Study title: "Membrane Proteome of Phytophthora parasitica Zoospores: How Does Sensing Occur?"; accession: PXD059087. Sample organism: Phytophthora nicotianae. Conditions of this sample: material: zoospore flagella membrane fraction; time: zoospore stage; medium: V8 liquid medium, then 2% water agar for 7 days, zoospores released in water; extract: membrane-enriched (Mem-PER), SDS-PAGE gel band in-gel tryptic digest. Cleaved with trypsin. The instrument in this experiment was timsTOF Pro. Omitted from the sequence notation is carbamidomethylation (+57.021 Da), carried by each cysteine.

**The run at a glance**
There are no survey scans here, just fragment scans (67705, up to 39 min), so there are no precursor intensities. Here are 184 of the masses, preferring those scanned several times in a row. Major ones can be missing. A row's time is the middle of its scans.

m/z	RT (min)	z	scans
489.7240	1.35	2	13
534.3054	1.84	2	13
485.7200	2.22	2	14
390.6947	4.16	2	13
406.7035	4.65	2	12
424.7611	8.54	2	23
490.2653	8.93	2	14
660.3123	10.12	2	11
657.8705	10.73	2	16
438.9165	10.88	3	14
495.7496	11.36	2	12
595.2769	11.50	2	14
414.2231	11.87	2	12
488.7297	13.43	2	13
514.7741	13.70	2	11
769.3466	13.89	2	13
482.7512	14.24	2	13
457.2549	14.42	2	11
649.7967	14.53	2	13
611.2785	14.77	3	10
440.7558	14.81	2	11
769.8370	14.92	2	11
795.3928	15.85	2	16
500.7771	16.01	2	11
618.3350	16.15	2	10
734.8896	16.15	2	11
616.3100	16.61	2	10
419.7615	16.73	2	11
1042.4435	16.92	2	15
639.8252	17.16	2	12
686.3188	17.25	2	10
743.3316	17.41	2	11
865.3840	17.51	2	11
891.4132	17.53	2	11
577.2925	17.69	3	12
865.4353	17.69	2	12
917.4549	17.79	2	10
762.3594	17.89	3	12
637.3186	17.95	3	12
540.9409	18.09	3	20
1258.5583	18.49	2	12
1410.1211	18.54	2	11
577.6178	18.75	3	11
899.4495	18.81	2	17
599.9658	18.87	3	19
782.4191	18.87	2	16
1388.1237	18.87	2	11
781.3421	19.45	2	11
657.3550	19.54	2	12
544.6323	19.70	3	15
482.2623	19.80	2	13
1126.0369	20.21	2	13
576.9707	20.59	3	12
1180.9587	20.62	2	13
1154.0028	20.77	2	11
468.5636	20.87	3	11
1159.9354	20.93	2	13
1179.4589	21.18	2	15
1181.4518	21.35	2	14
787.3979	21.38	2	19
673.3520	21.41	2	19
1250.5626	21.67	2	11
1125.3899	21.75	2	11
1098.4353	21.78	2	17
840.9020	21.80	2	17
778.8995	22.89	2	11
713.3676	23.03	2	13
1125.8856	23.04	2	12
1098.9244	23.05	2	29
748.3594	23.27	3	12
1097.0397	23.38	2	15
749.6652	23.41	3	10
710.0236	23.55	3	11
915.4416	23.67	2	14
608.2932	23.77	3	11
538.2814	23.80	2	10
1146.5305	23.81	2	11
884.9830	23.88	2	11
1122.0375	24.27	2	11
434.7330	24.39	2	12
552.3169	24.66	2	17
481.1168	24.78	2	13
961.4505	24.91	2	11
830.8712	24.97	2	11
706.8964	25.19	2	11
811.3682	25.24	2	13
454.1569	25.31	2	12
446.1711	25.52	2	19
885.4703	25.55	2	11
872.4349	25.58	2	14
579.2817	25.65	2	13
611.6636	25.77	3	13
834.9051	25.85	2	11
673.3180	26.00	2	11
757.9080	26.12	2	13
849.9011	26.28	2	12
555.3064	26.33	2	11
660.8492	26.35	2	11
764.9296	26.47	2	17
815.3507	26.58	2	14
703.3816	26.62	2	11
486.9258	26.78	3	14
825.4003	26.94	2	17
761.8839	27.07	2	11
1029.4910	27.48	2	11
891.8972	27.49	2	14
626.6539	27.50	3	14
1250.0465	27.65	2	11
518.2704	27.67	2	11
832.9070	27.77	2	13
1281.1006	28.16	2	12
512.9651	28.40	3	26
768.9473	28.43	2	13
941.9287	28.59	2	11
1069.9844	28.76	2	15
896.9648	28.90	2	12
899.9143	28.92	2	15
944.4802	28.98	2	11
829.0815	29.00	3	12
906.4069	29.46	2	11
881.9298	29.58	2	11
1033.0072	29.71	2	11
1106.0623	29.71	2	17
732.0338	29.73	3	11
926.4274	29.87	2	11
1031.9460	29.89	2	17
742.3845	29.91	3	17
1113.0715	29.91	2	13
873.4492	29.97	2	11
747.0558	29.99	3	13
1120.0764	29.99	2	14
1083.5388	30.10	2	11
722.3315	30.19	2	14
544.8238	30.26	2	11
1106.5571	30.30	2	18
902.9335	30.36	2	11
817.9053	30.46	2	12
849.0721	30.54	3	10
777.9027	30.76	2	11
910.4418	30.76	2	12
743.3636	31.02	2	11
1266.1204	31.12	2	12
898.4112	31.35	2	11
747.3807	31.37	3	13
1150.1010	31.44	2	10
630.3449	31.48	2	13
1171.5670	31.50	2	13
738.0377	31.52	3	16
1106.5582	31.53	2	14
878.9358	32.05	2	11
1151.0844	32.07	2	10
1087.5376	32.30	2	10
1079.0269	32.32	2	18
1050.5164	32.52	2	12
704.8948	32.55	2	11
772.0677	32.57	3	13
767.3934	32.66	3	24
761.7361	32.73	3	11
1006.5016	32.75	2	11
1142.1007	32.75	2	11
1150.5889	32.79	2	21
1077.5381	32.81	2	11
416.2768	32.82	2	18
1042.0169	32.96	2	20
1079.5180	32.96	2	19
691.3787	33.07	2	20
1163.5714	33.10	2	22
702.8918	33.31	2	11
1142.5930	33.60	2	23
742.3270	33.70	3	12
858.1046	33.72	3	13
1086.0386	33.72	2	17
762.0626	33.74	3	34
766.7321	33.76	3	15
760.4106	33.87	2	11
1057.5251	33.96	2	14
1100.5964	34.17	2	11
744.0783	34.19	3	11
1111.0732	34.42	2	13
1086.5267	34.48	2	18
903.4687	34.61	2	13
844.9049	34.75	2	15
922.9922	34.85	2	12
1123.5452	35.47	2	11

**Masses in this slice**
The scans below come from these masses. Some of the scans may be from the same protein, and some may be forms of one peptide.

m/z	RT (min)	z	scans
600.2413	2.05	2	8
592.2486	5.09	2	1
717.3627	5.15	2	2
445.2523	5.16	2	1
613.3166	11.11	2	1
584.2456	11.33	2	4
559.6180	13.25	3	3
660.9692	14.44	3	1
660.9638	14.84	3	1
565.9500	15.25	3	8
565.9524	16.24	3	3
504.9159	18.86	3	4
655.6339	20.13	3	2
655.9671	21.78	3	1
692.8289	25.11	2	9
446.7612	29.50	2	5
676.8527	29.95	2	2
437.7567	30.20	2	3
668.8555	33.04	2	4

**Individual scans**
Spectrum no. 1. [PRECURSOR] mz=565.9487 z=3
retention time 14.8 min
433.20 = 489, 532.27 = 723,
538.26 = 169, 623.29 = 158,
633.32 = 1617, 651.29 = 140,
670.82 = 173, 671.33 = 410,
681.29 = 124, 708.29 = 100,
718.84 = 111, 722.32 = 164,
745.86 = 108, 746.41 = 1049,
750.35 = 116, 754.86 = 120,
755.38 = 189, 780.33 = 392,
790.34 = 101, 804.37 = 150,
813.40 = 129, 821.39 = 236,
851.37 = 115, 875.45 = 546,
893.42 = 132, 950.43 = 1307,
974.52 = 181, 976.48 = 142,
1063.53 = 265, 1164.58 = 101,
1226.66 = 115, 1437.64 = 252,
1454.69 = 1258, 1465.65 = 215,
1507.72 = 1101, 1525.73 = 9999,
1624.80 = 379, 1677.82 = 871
Rank 1: AVANN[Deamidated]HNVELTVEER
Confidence in the match: 0.60
Other contenders: AVANNHN[Deamidated]VELTVEER - 0.30; AVAN[Deamidated]NHNVELTVEER - 0.05
These differ only in where the modification sits.
Source protein: 14-3-3 protein (AM587_10008175, W2MRI8)
Annotation for the leading candidate:
433.20: y3
532.27: y4
633.32: y5
670.82: y11^2
718.84: y12-18^2
722.32: b7
746.41: y6
821.39: b8
875.45: y7
950.43: b9
974.52: y8
1063.53: b10
1454.69: y12
1507.72: y13-18
1525.73: y13
1624.80: y14

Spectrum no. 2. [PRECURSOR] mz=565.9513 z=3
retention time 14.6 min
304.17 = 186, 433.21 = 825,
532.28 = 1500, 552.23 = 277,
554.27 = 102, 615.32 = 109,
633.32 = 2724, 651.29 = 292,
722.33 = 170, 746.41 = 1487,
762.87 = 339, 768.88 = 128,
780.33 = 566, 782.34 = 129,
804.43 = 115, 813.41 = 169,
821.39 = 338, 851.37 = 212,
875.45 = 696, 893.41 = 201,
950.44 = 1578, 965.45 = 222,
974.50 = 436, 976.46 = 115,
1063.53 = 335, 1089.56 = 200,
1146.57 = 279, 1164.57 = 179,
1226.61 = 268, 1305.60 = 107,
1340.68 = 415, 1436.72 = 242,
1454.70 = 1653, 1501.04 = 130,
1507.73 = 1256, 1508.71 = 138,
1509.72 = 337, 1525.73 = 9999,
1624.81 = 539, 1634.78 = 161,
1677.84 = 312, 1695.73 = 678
Rank 1: AVANNHN[Deamidated]VELTVEER
Confidence in the match: 0.95
Source protein: 14-3-3 protein (AM587_10008175, W2MRI8)
Annotation:
304.17: y2
433.21: y3
532.28: y4
615.32: y5-18
633.32: y5
722.33: b7
746.41: y6
821.39: b8
875.45: y7
950.44: b9
1063.53: b10
1089.56: y9
1146.57: b11-18
1164.57: b11
1226.61: y10
1340.68: y11
1454.70: y12
1507.73: y13-18
1508.71: y13-17
1525.73: y13
1624.81: y14

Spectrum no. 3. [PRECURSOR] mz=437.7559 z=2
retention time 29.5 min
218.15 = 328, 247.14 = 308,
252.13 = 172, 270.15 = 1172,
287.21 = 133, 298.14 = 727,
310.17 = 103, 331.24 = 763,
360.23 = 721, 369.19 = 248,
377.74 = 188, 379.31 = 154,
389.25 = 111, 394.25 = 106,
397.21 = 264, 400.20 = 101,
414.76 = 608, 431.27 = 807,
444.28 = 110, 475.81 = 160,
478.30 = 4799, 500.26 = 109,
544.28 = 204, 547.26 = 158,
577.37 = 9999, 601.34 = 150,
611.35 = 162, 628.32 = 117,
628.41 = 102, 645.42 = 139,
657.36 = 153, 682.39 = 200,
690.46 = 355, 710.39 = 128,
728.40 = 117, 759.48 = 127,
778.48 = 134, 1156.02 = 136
Rank 1: D[Dehydrated]SLVFLAK
Confidence in the match: 0.65
Other contenders: DS[Dehydrated]LVFLAK - 0.25
These differ only in where the modification sits.
Source protein: 14-3-3 protein (AM587_10008175, W2MRI8)
Annotation for the leading candidate:
218.15: y2
247.14: internal-VF
270.15: a3
298.14: b3
331.24: y3
389.25: y7^2
397.21: b4
431.27: internal-VFLA
478.30: y4
544.28: b5
577.37: y5
657.36: b6
690.46: y6
710.39: b7-18
728.40: b7
759.48: y7-18

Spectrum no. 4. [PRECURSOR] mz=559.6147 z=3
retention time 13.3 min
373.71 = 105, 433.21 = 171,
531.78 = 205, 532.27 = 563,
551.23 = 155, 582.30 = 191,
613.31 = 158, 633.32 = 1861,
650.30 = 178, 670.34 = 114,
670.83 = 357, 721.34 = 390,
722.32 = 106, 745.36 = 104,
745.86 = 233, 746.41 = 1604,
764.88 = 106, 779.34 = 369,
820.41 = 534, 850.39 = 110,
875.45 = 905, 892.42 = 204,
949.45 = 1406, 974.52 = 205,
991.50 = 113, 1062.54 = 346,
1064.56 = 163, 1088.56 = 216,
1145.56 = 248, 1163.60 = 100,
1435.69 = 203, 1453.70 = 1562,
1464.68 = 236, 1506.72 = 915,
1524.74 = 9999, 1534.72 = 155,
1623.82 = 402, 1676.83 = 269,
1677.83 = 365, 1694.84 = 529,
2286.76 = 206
Rank 1: unassigned

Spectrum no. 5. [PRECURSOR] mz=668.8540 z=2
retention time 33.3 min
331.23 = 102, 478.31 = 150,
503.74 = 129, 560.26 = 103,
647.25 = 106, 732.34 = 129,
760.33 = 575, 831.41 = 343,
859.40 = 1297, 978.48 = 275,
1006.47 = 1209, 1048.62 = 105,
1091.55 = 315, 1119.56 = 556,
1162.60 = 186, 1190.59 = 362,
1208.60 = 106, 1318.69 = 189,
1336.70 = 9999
Rank 1: [Acetyl]-MDRDSLVFLAK
Confidence in the match: 0.99
Source protein: 14-3-3 protein (AM587_10008175, W2MRI8)
Annotation:
331.23: y3
478.31: y4
503.74: b8^2
647.25: b5
732.34: a6
760.33: b6
831.41: a7
859.40: b7
978.48: a8
1006.47: b8
1048.62: y9
1091.55: a9
1119.56: b9
1162.60: a10
1190.59: b10
1336.70: parent

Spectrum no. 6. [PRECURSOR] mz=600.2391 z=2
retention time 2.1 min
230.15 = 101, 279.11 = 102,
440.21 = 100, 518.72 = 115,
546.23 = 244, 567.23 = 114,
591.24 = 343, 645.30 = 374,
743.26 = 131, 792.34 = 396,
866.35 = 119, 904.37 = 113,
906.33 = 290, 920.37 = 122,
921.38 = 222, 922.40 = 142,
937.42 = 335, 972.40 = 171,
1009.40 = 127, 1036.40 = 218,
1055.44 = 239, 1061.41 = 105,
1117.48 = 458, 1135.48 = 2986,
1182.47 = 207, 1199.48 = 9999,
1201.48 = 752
Rank 1: YDEM[Oxidation]VDHM[Oxidation]K
Confidence in the match: 0.90
Source protein: 14-3-3 protein (AM587_10008175, W2MRI8)
Annotation:
546.23: y4
591.24: parent-18^2
645.30: y5
792.34: y6
906.33: b7
921.38: y7
1036.40: y8
1199.48: parent

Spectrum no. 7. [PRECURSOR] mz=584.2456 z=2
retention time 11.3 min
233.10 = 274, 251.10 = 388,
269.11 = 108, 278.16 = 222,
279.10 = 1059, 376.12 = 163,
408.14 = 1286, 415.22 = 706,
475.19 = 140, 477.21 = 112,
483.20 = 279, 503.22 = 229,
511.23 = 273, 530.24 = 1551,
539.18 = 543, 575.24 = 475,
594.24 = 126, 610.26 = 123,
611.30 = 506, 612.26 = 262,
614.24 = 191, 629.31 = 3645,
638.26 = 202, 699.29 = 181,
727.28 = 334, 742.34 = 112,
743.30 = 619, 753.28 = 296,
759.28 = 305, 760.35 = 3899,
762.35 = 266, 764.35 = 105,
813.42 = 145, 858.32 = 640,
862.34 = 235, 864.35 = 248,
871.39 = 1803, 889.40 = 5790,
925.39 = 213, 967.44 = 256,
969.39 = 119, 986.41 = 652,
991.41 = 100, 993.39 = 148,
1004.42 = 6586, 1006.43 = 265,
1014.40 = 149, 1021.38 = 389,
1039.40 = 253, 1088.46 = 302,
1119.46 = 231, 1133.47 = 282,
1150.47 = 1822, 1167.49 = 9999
Against scan 6, this peptide measures about 31.99 Da lighter. Shifted by that mass: that scan's y6 to 760.35, y7 to 889.40, y8 to 1004.42.
Rank 1: YDEMVDHMK
Confidence in the match: 0.99
Source protein: 14-3-3 protein (AM587_10008175, W2MRI8)
Annotation:
251.10: a2
269.11: internal-HM
278.16: y2
279.10: b2
408.14: b3
415.22: y3
475.19: internal-DEMV
483.20: internal-MVDH
530.24: y4
539.18: b4
575.24: parent-18^2
610.26: a5
611.30: y5-18
629.31: y5
638.26: b5
742.34: y6-18
753.28: b6
760.35: y6
871.39: y7-18
889.40: y7
986.41: y8-18
1004.42: y8
1021.38: b8
1167.49: parent

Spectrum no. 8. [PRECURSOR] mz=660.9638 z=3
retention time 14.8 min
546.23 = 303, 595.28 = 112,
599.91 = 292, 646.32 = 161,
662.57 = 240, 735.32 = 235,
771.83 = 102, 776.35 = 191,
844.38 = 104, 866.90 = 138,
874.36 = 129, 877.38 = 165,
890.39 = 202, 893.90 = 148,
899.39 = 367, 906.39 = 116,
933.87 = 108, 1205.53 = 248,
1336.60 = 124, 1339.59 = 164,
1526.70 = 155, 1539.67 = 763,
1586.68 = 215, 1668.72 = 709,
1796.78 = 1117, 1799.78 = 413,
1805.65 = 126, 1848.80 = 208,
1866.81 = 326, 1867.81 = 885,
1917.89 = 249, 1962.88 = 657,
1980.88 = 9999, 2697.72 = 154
Rank 1: LAEQAERYDEMVDHM[Oxidation]K
Confidence in the match: 0.98
Source protein: 14-3-3 protein (AM587_10008175, W2MRI8)
Annotation:
546.23: y4
776.35: y6
844.38: b14^2
890.39: y14-17^2
1205.53: b10
1336.60: b11
1339.59: y10
1539.67: y12
1796.78: y14
1867.81: y15

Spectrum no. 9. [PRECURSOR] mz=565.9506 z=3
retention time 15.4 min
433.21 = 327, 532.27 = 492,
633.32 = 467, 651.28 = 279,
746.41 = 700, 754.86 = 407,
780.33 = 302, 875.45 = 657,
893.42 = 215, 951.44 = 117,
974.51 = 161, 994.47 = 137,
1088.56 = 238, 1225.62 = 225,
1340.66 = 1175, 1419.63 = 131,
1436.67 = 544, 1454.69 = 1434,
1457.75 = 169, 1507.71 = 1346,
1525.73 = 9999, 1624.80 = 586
The same precursor as scan 2. A modification may sit on another residue here, which would move the fragments between the two sites. Recurring here: that scan's y4, y5, y6, y7, y11, y12, y13 and y14.
Rank 1: AVANN[Deamidated]HNVELTVEER
Confidence in the match: 0.60
Other contenders: AVAN[Deamidated]NHNVELTVEER - 0.30
These differ only in where the modification sits.
Source protein: 14-3-3 protein (AM587_10008175, W2MRI8)
Annotation for the leading candidate:
433.21: y3
532.27: y4
633.32: y5
746.41: y6
754.86: y13-17^2
875.45: y7
974.51: y8
1088.56: y9
1225.62: y10
1340.66: y11
1436.67: y12-18
1454.69: y12
1507.71: y13-18
1525.73: y13
1624.80: y14

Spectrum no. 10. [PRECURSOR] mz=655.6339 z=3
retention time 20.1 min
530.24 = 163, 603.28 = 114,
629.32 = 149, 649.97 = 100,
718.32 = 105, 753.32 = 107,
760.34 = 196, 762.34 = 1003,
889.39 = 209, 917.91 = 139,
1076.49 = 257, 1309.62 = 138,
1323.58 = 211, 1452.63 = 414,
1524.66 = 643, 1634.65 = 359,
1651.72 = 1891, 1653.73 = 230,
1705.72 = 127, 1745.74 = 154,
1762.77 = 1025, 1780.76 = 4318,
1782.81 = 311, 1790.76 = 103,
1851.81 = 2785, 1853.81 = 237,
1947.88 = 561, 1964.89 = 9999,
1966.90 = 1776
Relative to scan 8, the neutral mass is about 15.99 Da lighter. Moved by the same mass: that scan's y4 to 530.24, y10 to 1323.58, y14 to 1780.76, y15 to 1851.81.
Rank 1: LAEQAERYDEMVDHMK
Confidence in the match: 0.99
Source protein: 14-3-3 protein (AM587_10008175, W2MRI8)
Annotation:
530.24: y4
603.28: b10^2
649.97: parent-17^3
718.32: b12^2
753.32: y12-18^2
760.34: y6
762.34: y12^2
889.39: y7
917.91: y15-17^2
1076.49: b9
1323.58: y10
1452.63: y11
1651.72: y13
1762.77: y14-18
1780.76: y14
1851.81: y15
1964.89: parent

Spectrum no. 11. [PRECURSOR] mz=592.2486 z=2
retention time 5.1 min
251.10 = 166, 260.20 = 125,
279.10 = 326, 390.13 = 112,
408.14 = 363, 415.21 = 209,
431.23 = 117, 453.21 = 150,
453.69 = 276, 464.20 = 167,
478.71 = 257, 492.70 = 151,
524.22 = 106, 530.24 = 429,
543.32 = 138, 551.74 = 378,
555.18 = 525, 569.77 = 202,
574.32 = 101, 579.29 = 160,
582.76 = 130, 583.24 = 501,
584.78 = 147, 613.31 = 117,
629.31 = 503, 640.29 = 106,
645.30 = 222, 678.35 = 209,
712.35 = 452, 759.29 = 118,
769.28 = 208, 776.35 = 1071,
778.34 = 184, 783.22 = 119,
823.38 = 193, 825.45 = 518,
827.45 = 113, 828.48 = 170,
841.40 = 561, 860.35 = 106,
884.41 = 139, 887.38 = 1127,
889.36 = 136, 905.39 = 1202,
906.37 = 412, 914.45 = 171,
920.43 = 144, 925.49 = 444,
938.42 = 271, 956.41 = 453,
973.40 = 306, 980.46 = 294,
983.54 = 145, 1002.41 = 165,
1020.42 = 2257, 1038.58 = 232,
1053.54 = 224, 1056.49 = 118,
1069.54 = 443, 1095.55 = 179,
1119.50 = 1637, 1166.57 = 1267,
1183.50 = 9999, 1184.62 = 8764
Against scan 6, this peptide measures about 15.98 Da lighter. Moved by the same mass: that scan's y4 to 530.24, y5 to 629.31, y6 to 776.35, y7 to 905.39, y8 to 1020.42.
Rank 1: YDEM[Oxidation]VDHMK
Confidence in the match: 0.99
Source protein: 14-3-3 protein (AM587_10008175, W2MRI8)
Annotation:
251.10: a2
279.10: b2
390.13: b3-18
408.14: b3
415.21: y3
530.24: y4
555.18: b4
583.24: parent-18^2
629.31: y5
712.35: y6-64
769.28: b6
776.35: y6
887.38: y7-18
905.39: y7
1002.41: y8-18
1020.42: y8

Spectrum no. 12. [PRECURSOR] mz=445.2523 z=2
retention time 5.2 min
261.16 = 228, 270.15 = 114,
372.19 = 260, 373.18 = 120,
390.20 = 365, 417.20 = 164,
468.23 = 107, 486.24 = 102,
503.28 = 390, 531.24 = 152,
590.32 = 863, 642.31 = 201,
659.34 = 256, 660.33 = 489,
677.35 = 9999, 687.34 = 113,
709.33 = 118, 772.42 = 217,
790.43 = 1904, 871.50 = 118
Rank 1: VISSIENK
Confidence in the match: 0.99
Source protein: 14-3-3 protein (AM587_10008175, W2MRI8)
Annotation:
261.16: y2
372.19: y3-18
390.20: y3
417.20: internal-SSIE
503.28: y4
590.32: y5
659.34: y6-18
660.33: y6-17
677.35: y6
772.42: y7-18
790.43: y7

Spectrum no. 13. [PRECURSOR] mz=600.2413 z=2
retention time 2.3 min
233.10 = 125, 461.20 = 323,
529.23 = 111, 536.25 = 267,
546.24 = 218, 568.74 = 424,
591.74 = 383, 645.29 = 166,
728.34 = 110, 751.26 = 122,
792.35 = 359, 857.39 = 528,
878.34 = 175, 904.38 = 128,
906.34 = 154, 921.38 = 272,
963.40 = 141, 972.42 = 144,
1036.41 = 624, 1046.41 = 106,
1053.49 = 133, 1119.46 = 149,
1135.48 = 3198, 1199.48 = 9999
Same precursor as scan 6 and at about the same time. The peaks in common include that scan's b7, y4, y5, y6, y7 and y8.
Rank 1: YDEM[Oxidation]VDHM[Oxidation]K
Confidence in the match: 0.90
Source protein: 14-3-3 protein (AM587_10008175, W2MRI8)
Annotation:
461.20: y7^2
546.24: y4
645.29: y5
728.34: y6-64
751.26: b6-18
792.35: y6
857.39: y7-64
878.34: a7
906.34: b7
921.38: y7
1036.41: y8
1199.48: parent

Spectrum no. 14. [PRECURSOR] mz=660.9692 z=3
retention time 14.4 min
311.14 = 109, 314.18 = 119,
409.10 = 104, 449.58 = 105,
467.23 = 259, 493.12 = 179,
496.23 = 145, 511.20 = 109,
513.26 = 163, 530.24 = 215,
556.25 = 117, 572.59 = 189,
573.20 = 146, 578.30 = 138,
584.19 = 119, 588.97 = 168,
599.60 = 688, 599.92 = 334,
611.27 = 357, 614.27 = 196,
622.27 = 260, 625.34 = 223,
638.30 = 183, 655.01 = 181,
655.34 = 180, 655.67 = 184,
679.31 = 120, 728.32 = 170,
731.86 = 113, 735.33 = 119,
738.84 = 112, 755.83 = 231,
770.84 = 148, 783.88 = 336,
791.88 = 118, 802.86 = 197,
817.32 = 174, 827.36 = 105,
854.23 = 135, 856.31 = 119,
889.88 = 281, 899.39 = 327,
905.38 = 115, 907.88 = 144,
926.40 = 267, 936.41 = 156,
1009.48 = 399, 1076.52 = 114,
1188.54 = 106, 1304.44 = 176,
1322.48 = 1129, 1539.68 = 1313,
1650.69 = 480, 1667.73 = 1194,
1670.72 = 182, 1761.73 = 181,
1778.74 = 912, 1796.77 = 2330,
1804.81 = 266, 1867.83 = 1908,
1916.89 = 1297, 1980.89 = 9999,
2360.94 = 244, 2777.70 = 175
The same precursor as scan 8 and at about the same time. A modification may sit on another residue here, which would move the fragments between the two sites. Shared peaks include that scan's y12, y14 and y15.
Rank 1: LAEQAERYDEM[Oxidation]VDHMK
Confidence in the match: 0.85
Source protein: 14-3-3 protein (AM587_10008175, W2MRI8)
Annotation:
314.18: b3
496.23: b5-17
513.26: b5
530.24: y4
599.60: y14^3
889.88: y14-18^2
905.38: y7
1076.52: b9
1188.54: b10-17
1539.68: y12
1650.69: y13-17
1667.73: y13
1778.74: y14-18
1796.77: y14
1867.83: y15
1980.89: parent

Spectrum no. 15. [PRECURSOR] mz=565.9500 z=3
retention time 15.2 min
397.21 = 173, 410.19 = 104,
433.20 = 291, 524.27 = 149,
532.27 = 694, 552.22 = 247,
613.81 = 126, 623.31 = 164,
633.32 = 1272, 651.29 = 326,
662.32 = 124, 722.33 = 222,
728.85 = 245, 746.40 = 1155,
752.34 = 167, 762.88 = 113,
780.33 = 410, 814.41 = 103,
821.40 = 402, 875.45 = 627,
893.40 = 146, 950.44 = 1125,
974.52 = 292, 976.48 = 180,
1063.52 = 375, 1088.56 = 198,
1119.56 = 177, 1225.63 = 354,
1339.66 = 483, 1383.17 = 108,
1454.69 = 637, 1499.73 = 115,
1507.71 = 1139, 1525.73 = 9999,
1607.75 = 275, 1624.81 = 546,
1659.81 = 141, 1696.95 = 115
The same precursor as scan 2. A modification may sit on another residue here, which would move the fragments between the two sites. Recurring here: scan 2's y3, y4, y5, y6, y7, y12, y13 and y14.
Rank 1: AVAN[Deamidated]NHNVELTVEER
Confidence in the match: 0.70
Other contenders: AVANN[Deamidated]HNVELTVEER - 0.20
These differ only in where the modification sits.
Source protein: 14-3-3 protein (AM587_10008175, W2MRI8)
Annotation for the leading candidate:
433.20: y3
532.27: y4
623.31: b12-18^2
633.32: y5
722.33: b7
746.40: y6
821.40: b8
875.45: y7
950.44: b9
974.52: y8
1063.52: b10
1088.56: y9
1225.63: y10
1339.66: y11
1454.69: y12
1507.71: y13-18
1525.73: y13
1624.81: y14

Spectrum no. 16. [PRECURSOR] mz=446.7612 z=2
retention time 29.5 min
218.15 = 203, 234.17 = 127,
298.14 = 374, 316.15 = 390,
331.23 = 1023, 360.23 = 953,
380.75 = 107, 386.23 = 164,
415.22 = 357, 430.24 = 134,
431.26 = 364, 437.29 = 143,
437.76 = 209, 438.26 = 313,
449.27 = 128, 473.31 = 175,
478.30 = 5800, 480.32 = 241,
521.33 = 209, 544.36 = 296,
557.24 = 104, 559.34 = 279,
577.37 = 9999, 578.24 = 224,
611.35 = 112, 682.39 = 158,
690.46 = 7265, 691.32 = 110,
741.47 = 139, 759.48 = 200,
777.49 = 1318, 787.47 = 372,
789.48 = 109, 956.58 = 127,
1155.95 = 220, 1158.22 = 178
Against scan 5, the neutral mass is about 444.19 Da lighter. Recurring here: scan 5's y3 and y4. Moved by the same mass: scan 5's b6 to 316.15 (b3 here), b7 to 415.22 (b4 here).
Rank 1: DSLVFLAK
Confidence in the match: 0.99
Source protein: 14-3-3 protein (AM587_10008175, W2MRI8)
Annotation:
218.15: y2
298.14: b3-18
316.15: b3
331.23: y3
360.23: internal-LVF
415.22: b4
431.26: internal-VFLA
437.76: parent-18^2
473.31: internal-LVFL
478.30: y4
577.37: y5
690.46: y6
759.48: y7-18
777.49: y7

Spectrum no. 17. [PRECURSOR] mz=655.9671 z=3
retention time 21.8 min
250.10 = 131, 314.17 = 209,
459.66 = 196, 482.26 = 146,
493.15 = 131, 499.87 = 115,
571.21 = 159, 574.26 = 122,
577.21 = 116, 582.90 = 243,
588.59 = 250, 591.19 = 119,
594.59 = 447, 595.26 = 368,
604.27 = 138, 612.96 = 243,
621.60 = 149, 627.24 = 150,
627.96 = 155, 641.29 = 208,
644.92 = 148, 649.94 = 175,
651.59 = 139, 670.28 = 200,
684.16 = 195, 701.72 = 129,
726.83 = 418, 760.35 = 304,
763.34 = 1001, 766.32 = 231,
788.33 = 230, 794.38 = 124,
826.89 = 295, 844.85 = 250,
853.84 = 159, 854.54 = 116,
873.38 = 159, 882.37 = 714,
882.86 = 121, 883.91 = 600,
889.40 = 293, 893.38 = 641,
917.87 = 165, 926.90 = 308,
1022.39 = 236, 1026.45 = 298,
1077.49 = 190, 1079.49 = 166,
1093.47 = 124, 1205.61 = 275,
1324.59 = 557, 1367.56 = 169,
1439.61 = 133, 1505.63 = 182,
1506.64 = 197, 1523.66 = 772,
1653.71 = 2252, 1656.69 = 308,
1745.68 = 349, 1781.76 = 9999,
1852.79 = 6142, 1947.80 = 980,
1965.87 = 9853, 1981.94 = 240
Rank 1: LAEQ[Deamidated]AERYDEMVDHMK
Confidence in the match: 0.40
Source protein: 14-3-3 protein (AM587_10008175, W2MRI8), if the peptide is right
Annotation:
314.17: b3
594.59: y14^3
595.26: b10-17^2
760.35: y6
844.85: b14^2
882.37: y14-18^2
882.86: y14-17^2
889.40: y7
926.90: y15^2
1077.49: b9
1505.63: y12-18
1506.64: y12-17
1523.66: y12
1781.76: y14
1852.79: y15
1965.87: parent

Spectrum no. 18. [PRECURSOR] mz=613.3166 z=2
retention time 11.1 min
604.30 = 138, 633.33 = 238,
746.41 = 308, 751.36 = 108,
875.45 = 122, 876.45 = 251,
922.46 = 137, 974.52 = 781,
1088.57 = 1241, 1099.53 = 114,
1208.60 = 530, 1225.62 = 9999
Relative to scan 2, this peptide measures about 470.21 Da lighter. Shared peaks include that scan's y5, y6 and y7.
Rank 1: HNVELTVEER
Confidence in the match: 0.99
Source protein: 14-3-3 protein (AM587_10008175, W2MRI8)
Annotation:
604.30: parent-18^2
633.33: y5
746.41: y6
875.45: y7
922.46: b8
974.52: y8
1088.57: y9
1225.62: parent

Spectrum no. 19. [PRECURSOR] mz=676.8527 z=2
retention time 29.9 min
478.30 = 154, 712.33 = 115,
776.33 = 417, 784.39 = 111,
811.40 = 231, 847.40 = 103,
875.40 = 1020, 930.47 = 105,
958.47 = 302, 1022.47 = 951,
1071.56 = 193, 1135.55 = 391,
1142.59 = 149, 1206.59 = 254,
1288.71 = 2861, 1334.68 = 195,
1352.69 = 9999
Compared with scan 5, the neutral mass is about 16.00 Da heavier. Shared peaks include scan 5's y4. Moved by the same mass: scan 5's b6 to 776.33, b7 to 875.40, b8 to 1022.47, b9 to 1135.55, b10 to 1206.59.
Rank 1: [Acetyl]-M[Oxidation]DRDSLVFLAK
Confidence in the match: 0.99
Source protein: 14-3-3 protein (AM587_10008175, W2MRI8)
Annotation:
478.30: y4
712.33: b6-64
776.33: b6
811.40: b7-64
847.40: a7
875.40: b7
958.47: b8-64
1022.47: b8
1071.56: b9-64
1135.55: b9
1142.59: b10-64
1206.59: b10
1352.69: parent

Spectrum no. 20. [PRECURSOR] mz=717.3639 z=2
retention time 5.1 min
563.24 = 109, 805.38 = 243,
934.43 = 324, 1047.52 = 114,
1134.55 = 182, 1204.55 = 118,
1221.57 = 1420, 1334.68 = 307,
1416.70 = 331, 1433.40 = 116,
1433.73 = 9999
Against scan 12, the neutral mass is about 544.22 Da heavier. Shifted by that mass: that scan's y2 to 805.38 (y7 here), y3 to 934.43 (y8 here), y4 to 1047.52 (y9 here), y5 to 1134.55 (y10 here), y6 to 1221.57 (y11 here).
Rank 1: VISSIENKGDSER
Confidence in the match: 0.99
Source protein: 14-3-3 protein (AM587_10008175, W2MRI8)
Annotation:
563.24: y5
805.38: y7
934.43: y8
1047.52: y9
1134.55: y10
1204.55: y11-17
1221.57: y11
1334.68: y12
1433.73: parent

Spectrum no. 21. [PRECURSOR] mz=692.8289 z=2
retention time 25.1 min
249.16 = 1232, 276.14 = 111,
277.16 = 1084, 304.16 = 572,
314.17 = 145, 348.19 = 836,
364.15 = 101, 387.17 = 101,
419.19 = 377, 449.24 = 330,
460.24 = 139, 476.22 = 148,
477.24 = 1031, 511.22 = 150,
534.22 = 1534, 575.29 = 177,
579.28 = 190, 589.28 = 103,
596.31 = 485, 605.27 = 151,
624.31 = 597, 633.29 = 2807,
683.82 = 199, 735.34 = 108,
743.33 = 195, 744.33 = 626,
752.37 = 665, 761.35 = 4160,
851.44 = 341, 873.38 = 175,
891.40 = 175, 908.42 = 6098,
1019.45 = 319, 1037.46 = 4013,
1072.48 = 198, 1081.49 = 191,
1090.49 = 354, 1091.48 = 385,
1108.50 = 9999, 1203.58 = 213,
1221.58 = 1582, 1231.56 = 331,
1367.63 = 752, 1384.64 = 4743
Rank 1: YLAEFQVDDER
Confidence in the match: 0.99
Source protein: 14-3-3 protein (AM587_10008175, W2MRI8)
Annotation:
249.16: a2
276.14: internal-FQ
277.16: b2
304.16: y2
314.17: internal-LAE
419.19: y3
449.24: a4
476.22: internal-AEFQ
477.24: b4
534.22: y4
596.31: a5
624.31: b5
633.29: y5
683.82: parent-18^2
735.34: b6-17
743.33: y6-18
744.33: y6-17
752.37: b6
761.35: y6
851.44: b7
891.40: y7-17
908.42: y7
1019.45: y8-18
1037.46: y8
1081.49: b9
1090.49: y9-18
1091.48: y9-17
1108.50: y9
1221.58: y10
1384.64: parent

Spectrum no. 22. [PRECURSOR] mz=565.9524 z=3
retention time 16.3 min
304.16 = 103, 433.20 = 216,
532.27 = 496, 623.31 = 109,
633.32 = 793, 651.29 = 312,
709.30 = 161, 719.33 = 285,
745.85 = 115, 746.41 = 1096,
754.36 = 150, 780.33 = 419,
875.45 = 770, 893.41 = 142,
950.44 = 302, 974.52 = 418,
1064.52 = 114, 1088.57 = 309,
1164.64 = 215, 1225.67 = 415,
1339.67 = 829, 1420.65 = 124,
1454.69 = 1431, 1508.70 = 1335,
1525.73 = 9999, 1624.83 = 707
The same precursor as scan 2, but 2 min later. A modification may sit on another residue here, which would move the fragments between the two sites. Shared peaks include scan 2's y2, y3, y4, y5, y6, y7, y12 and y13.
Rank 1: AVAN[Deamidated]NHNVELTVEER
Confidence in the match: 0.60
Other contenders: AVANN[Deamidated]HNVELTVEER - 0.30
These differ only in where the modification sits.
Source protein: 14-3-3 protein (AM587_10008175, W2MRI8)
Annotation for the leading candidate:
304.16: y2
433.20: y3
532.27: y4
633.32: y5
719.33: y12-17^2
746.41: y6
754.36: y13-18^2
875.45: y7
950.44: b9
974.52: y8
1088.57: y9
1339.67: y11
1454.69: y12
1508.70: y13-17
1525.73: y13

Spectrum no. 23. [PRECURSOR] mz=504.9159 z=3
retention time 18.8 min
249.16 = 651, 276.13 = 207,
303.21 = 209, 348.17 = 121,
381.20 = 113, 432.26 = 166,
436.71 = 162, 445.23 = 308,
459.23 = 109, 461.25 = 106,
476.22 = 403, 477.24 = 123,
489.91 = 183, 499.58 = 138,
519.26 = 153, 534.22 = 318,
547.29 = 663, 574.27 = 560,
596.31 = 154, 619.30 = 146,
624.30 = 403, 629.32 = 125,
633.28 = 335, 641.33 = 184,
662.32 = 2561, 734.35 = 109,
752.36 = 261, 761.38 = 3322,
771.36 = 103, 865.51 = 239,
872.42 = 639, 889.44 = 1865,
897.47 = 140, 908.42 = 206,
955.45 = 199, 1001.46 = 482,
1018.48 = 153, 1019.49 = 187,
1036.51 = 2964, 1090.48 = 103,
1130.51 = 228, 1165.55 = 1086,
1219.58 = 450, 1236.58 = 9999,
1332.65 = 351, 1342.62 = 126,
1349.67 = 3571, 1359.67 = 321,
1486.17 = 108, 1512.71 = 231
Relative to scan 21, this peptide measures about 128.08 Da heavier. Shared peaks include that scan's b4, b5 and b6. Shifted by that mass: that scan's y4 to 662.32 (y5 here), y5 to 761.38 (y6 here), y6 to 889.44 (y7 here), y7 to 1036.51 (y8 here), y8 to 1165.55 (y9 here).
Rank 1: YLAEFQVDDERK
Confidence in the match: 0.99
Source protein: 14-3-3 protein (AM587_10008175, W2MRI8)
Annotation:
276.13: internal-FQ
303.21: y2
381.20: y6^2
432.26: y3
436.71: y7-17^2
445.23: y7^2
459.23: b4-18
477.24: b4
547.29: y4
574.27: y9-18^2
596.31: a5
624.30: b5
662.32: y5
734.35: b6-18
752.36: b6
761.38: y6
872.42: y7-17
889.44: y7
1018.48: y8-18
1019.49: y8-17
1036.51: y8
1165.55: y9
1219.58: y10-17
1236.58: y10
1332.65: y11-17
1349.67: y11

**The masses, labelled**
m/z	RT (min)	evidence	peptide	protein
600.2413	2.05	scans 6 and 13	YDEM[Oxidation]VDHM[Oxidation]K	14-3-3 protein (W2MRI8)
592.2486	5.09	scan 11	YDEM[Oxidation]VDHMK	14-3-3 protein (W2MRI8)
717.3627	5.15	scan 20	VISSIENKGDSER	14-3-3 protein (W2MRI8)
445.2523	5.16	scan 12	VISSIENK	14-3-3 protein (W2MRI8)
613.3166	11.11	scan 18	HNVELTVEER	14-3-3 protein (W2MRI8)
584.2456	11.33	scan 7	YDEMVDHMK	14-3-3 protein (W2MRI8)
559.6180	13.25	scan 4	not assigned	-
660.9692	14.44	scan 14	LAEQAERYDEM[Oxidation]VDHMK	14-3-3 protein (W2MRI8)
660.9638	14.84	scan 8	LAEQAERYDEMVDHM[Oxidation]K	14-3-3 protein (W2MRI8)
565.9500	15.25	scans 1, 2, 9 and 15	AVANNHN[Deamidated]VELTVEER	14-3-3 protein (W2MRI8)
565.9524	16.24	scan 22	AVAN[Deamidated]NHNVELTVEER (site uncertain)	14-3-3 protein (W2MRI8)
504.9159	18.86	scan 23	YLAEFQVDDERK	14-3-3 protein (W2MRI8)
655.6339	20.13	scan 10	LAEQAERYDEMVDHMK	14-3-3 protein (W2MRI8)
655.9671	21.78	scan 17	LAEQ[Deamidated]AERYDEMVDHMK (only a guess)	14-3-3 protein (W2MRI8), if the peptide is right
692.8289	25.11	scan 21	YLAEFQVDDER	14-3-3 protein (W2MRI8)
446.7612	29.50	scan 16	DSLVFLAK	14-3-3 protein (W2MRI8)
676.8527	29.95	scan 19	[Acetyl]-M[Oxidation]DRDSLVFLAK	14-3-3 protein (W2MRI8)
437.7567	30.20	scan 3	D[Dehydrated]SLVFLAK (site uncertain)	14-3-3 protein (W2MRI8)
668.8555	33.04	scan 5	[Acetyl]-MDRDSLVFLAK	14-3-3 protein (W2MRI8)

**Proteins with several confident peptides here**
- Scans 1, 2, 3, 5, 6, 7, 8, 9, 10, 11, 12, 13, 14, 15, 16, 18, 19, 20, 21, 22 and 23: 10 peptides of 14-3-3 protein (AM587_10008175, W2MRI8). These scans cover residues 1-42, 62-74 and 127-138 of its 249 residues. Scan 17 may belong here too.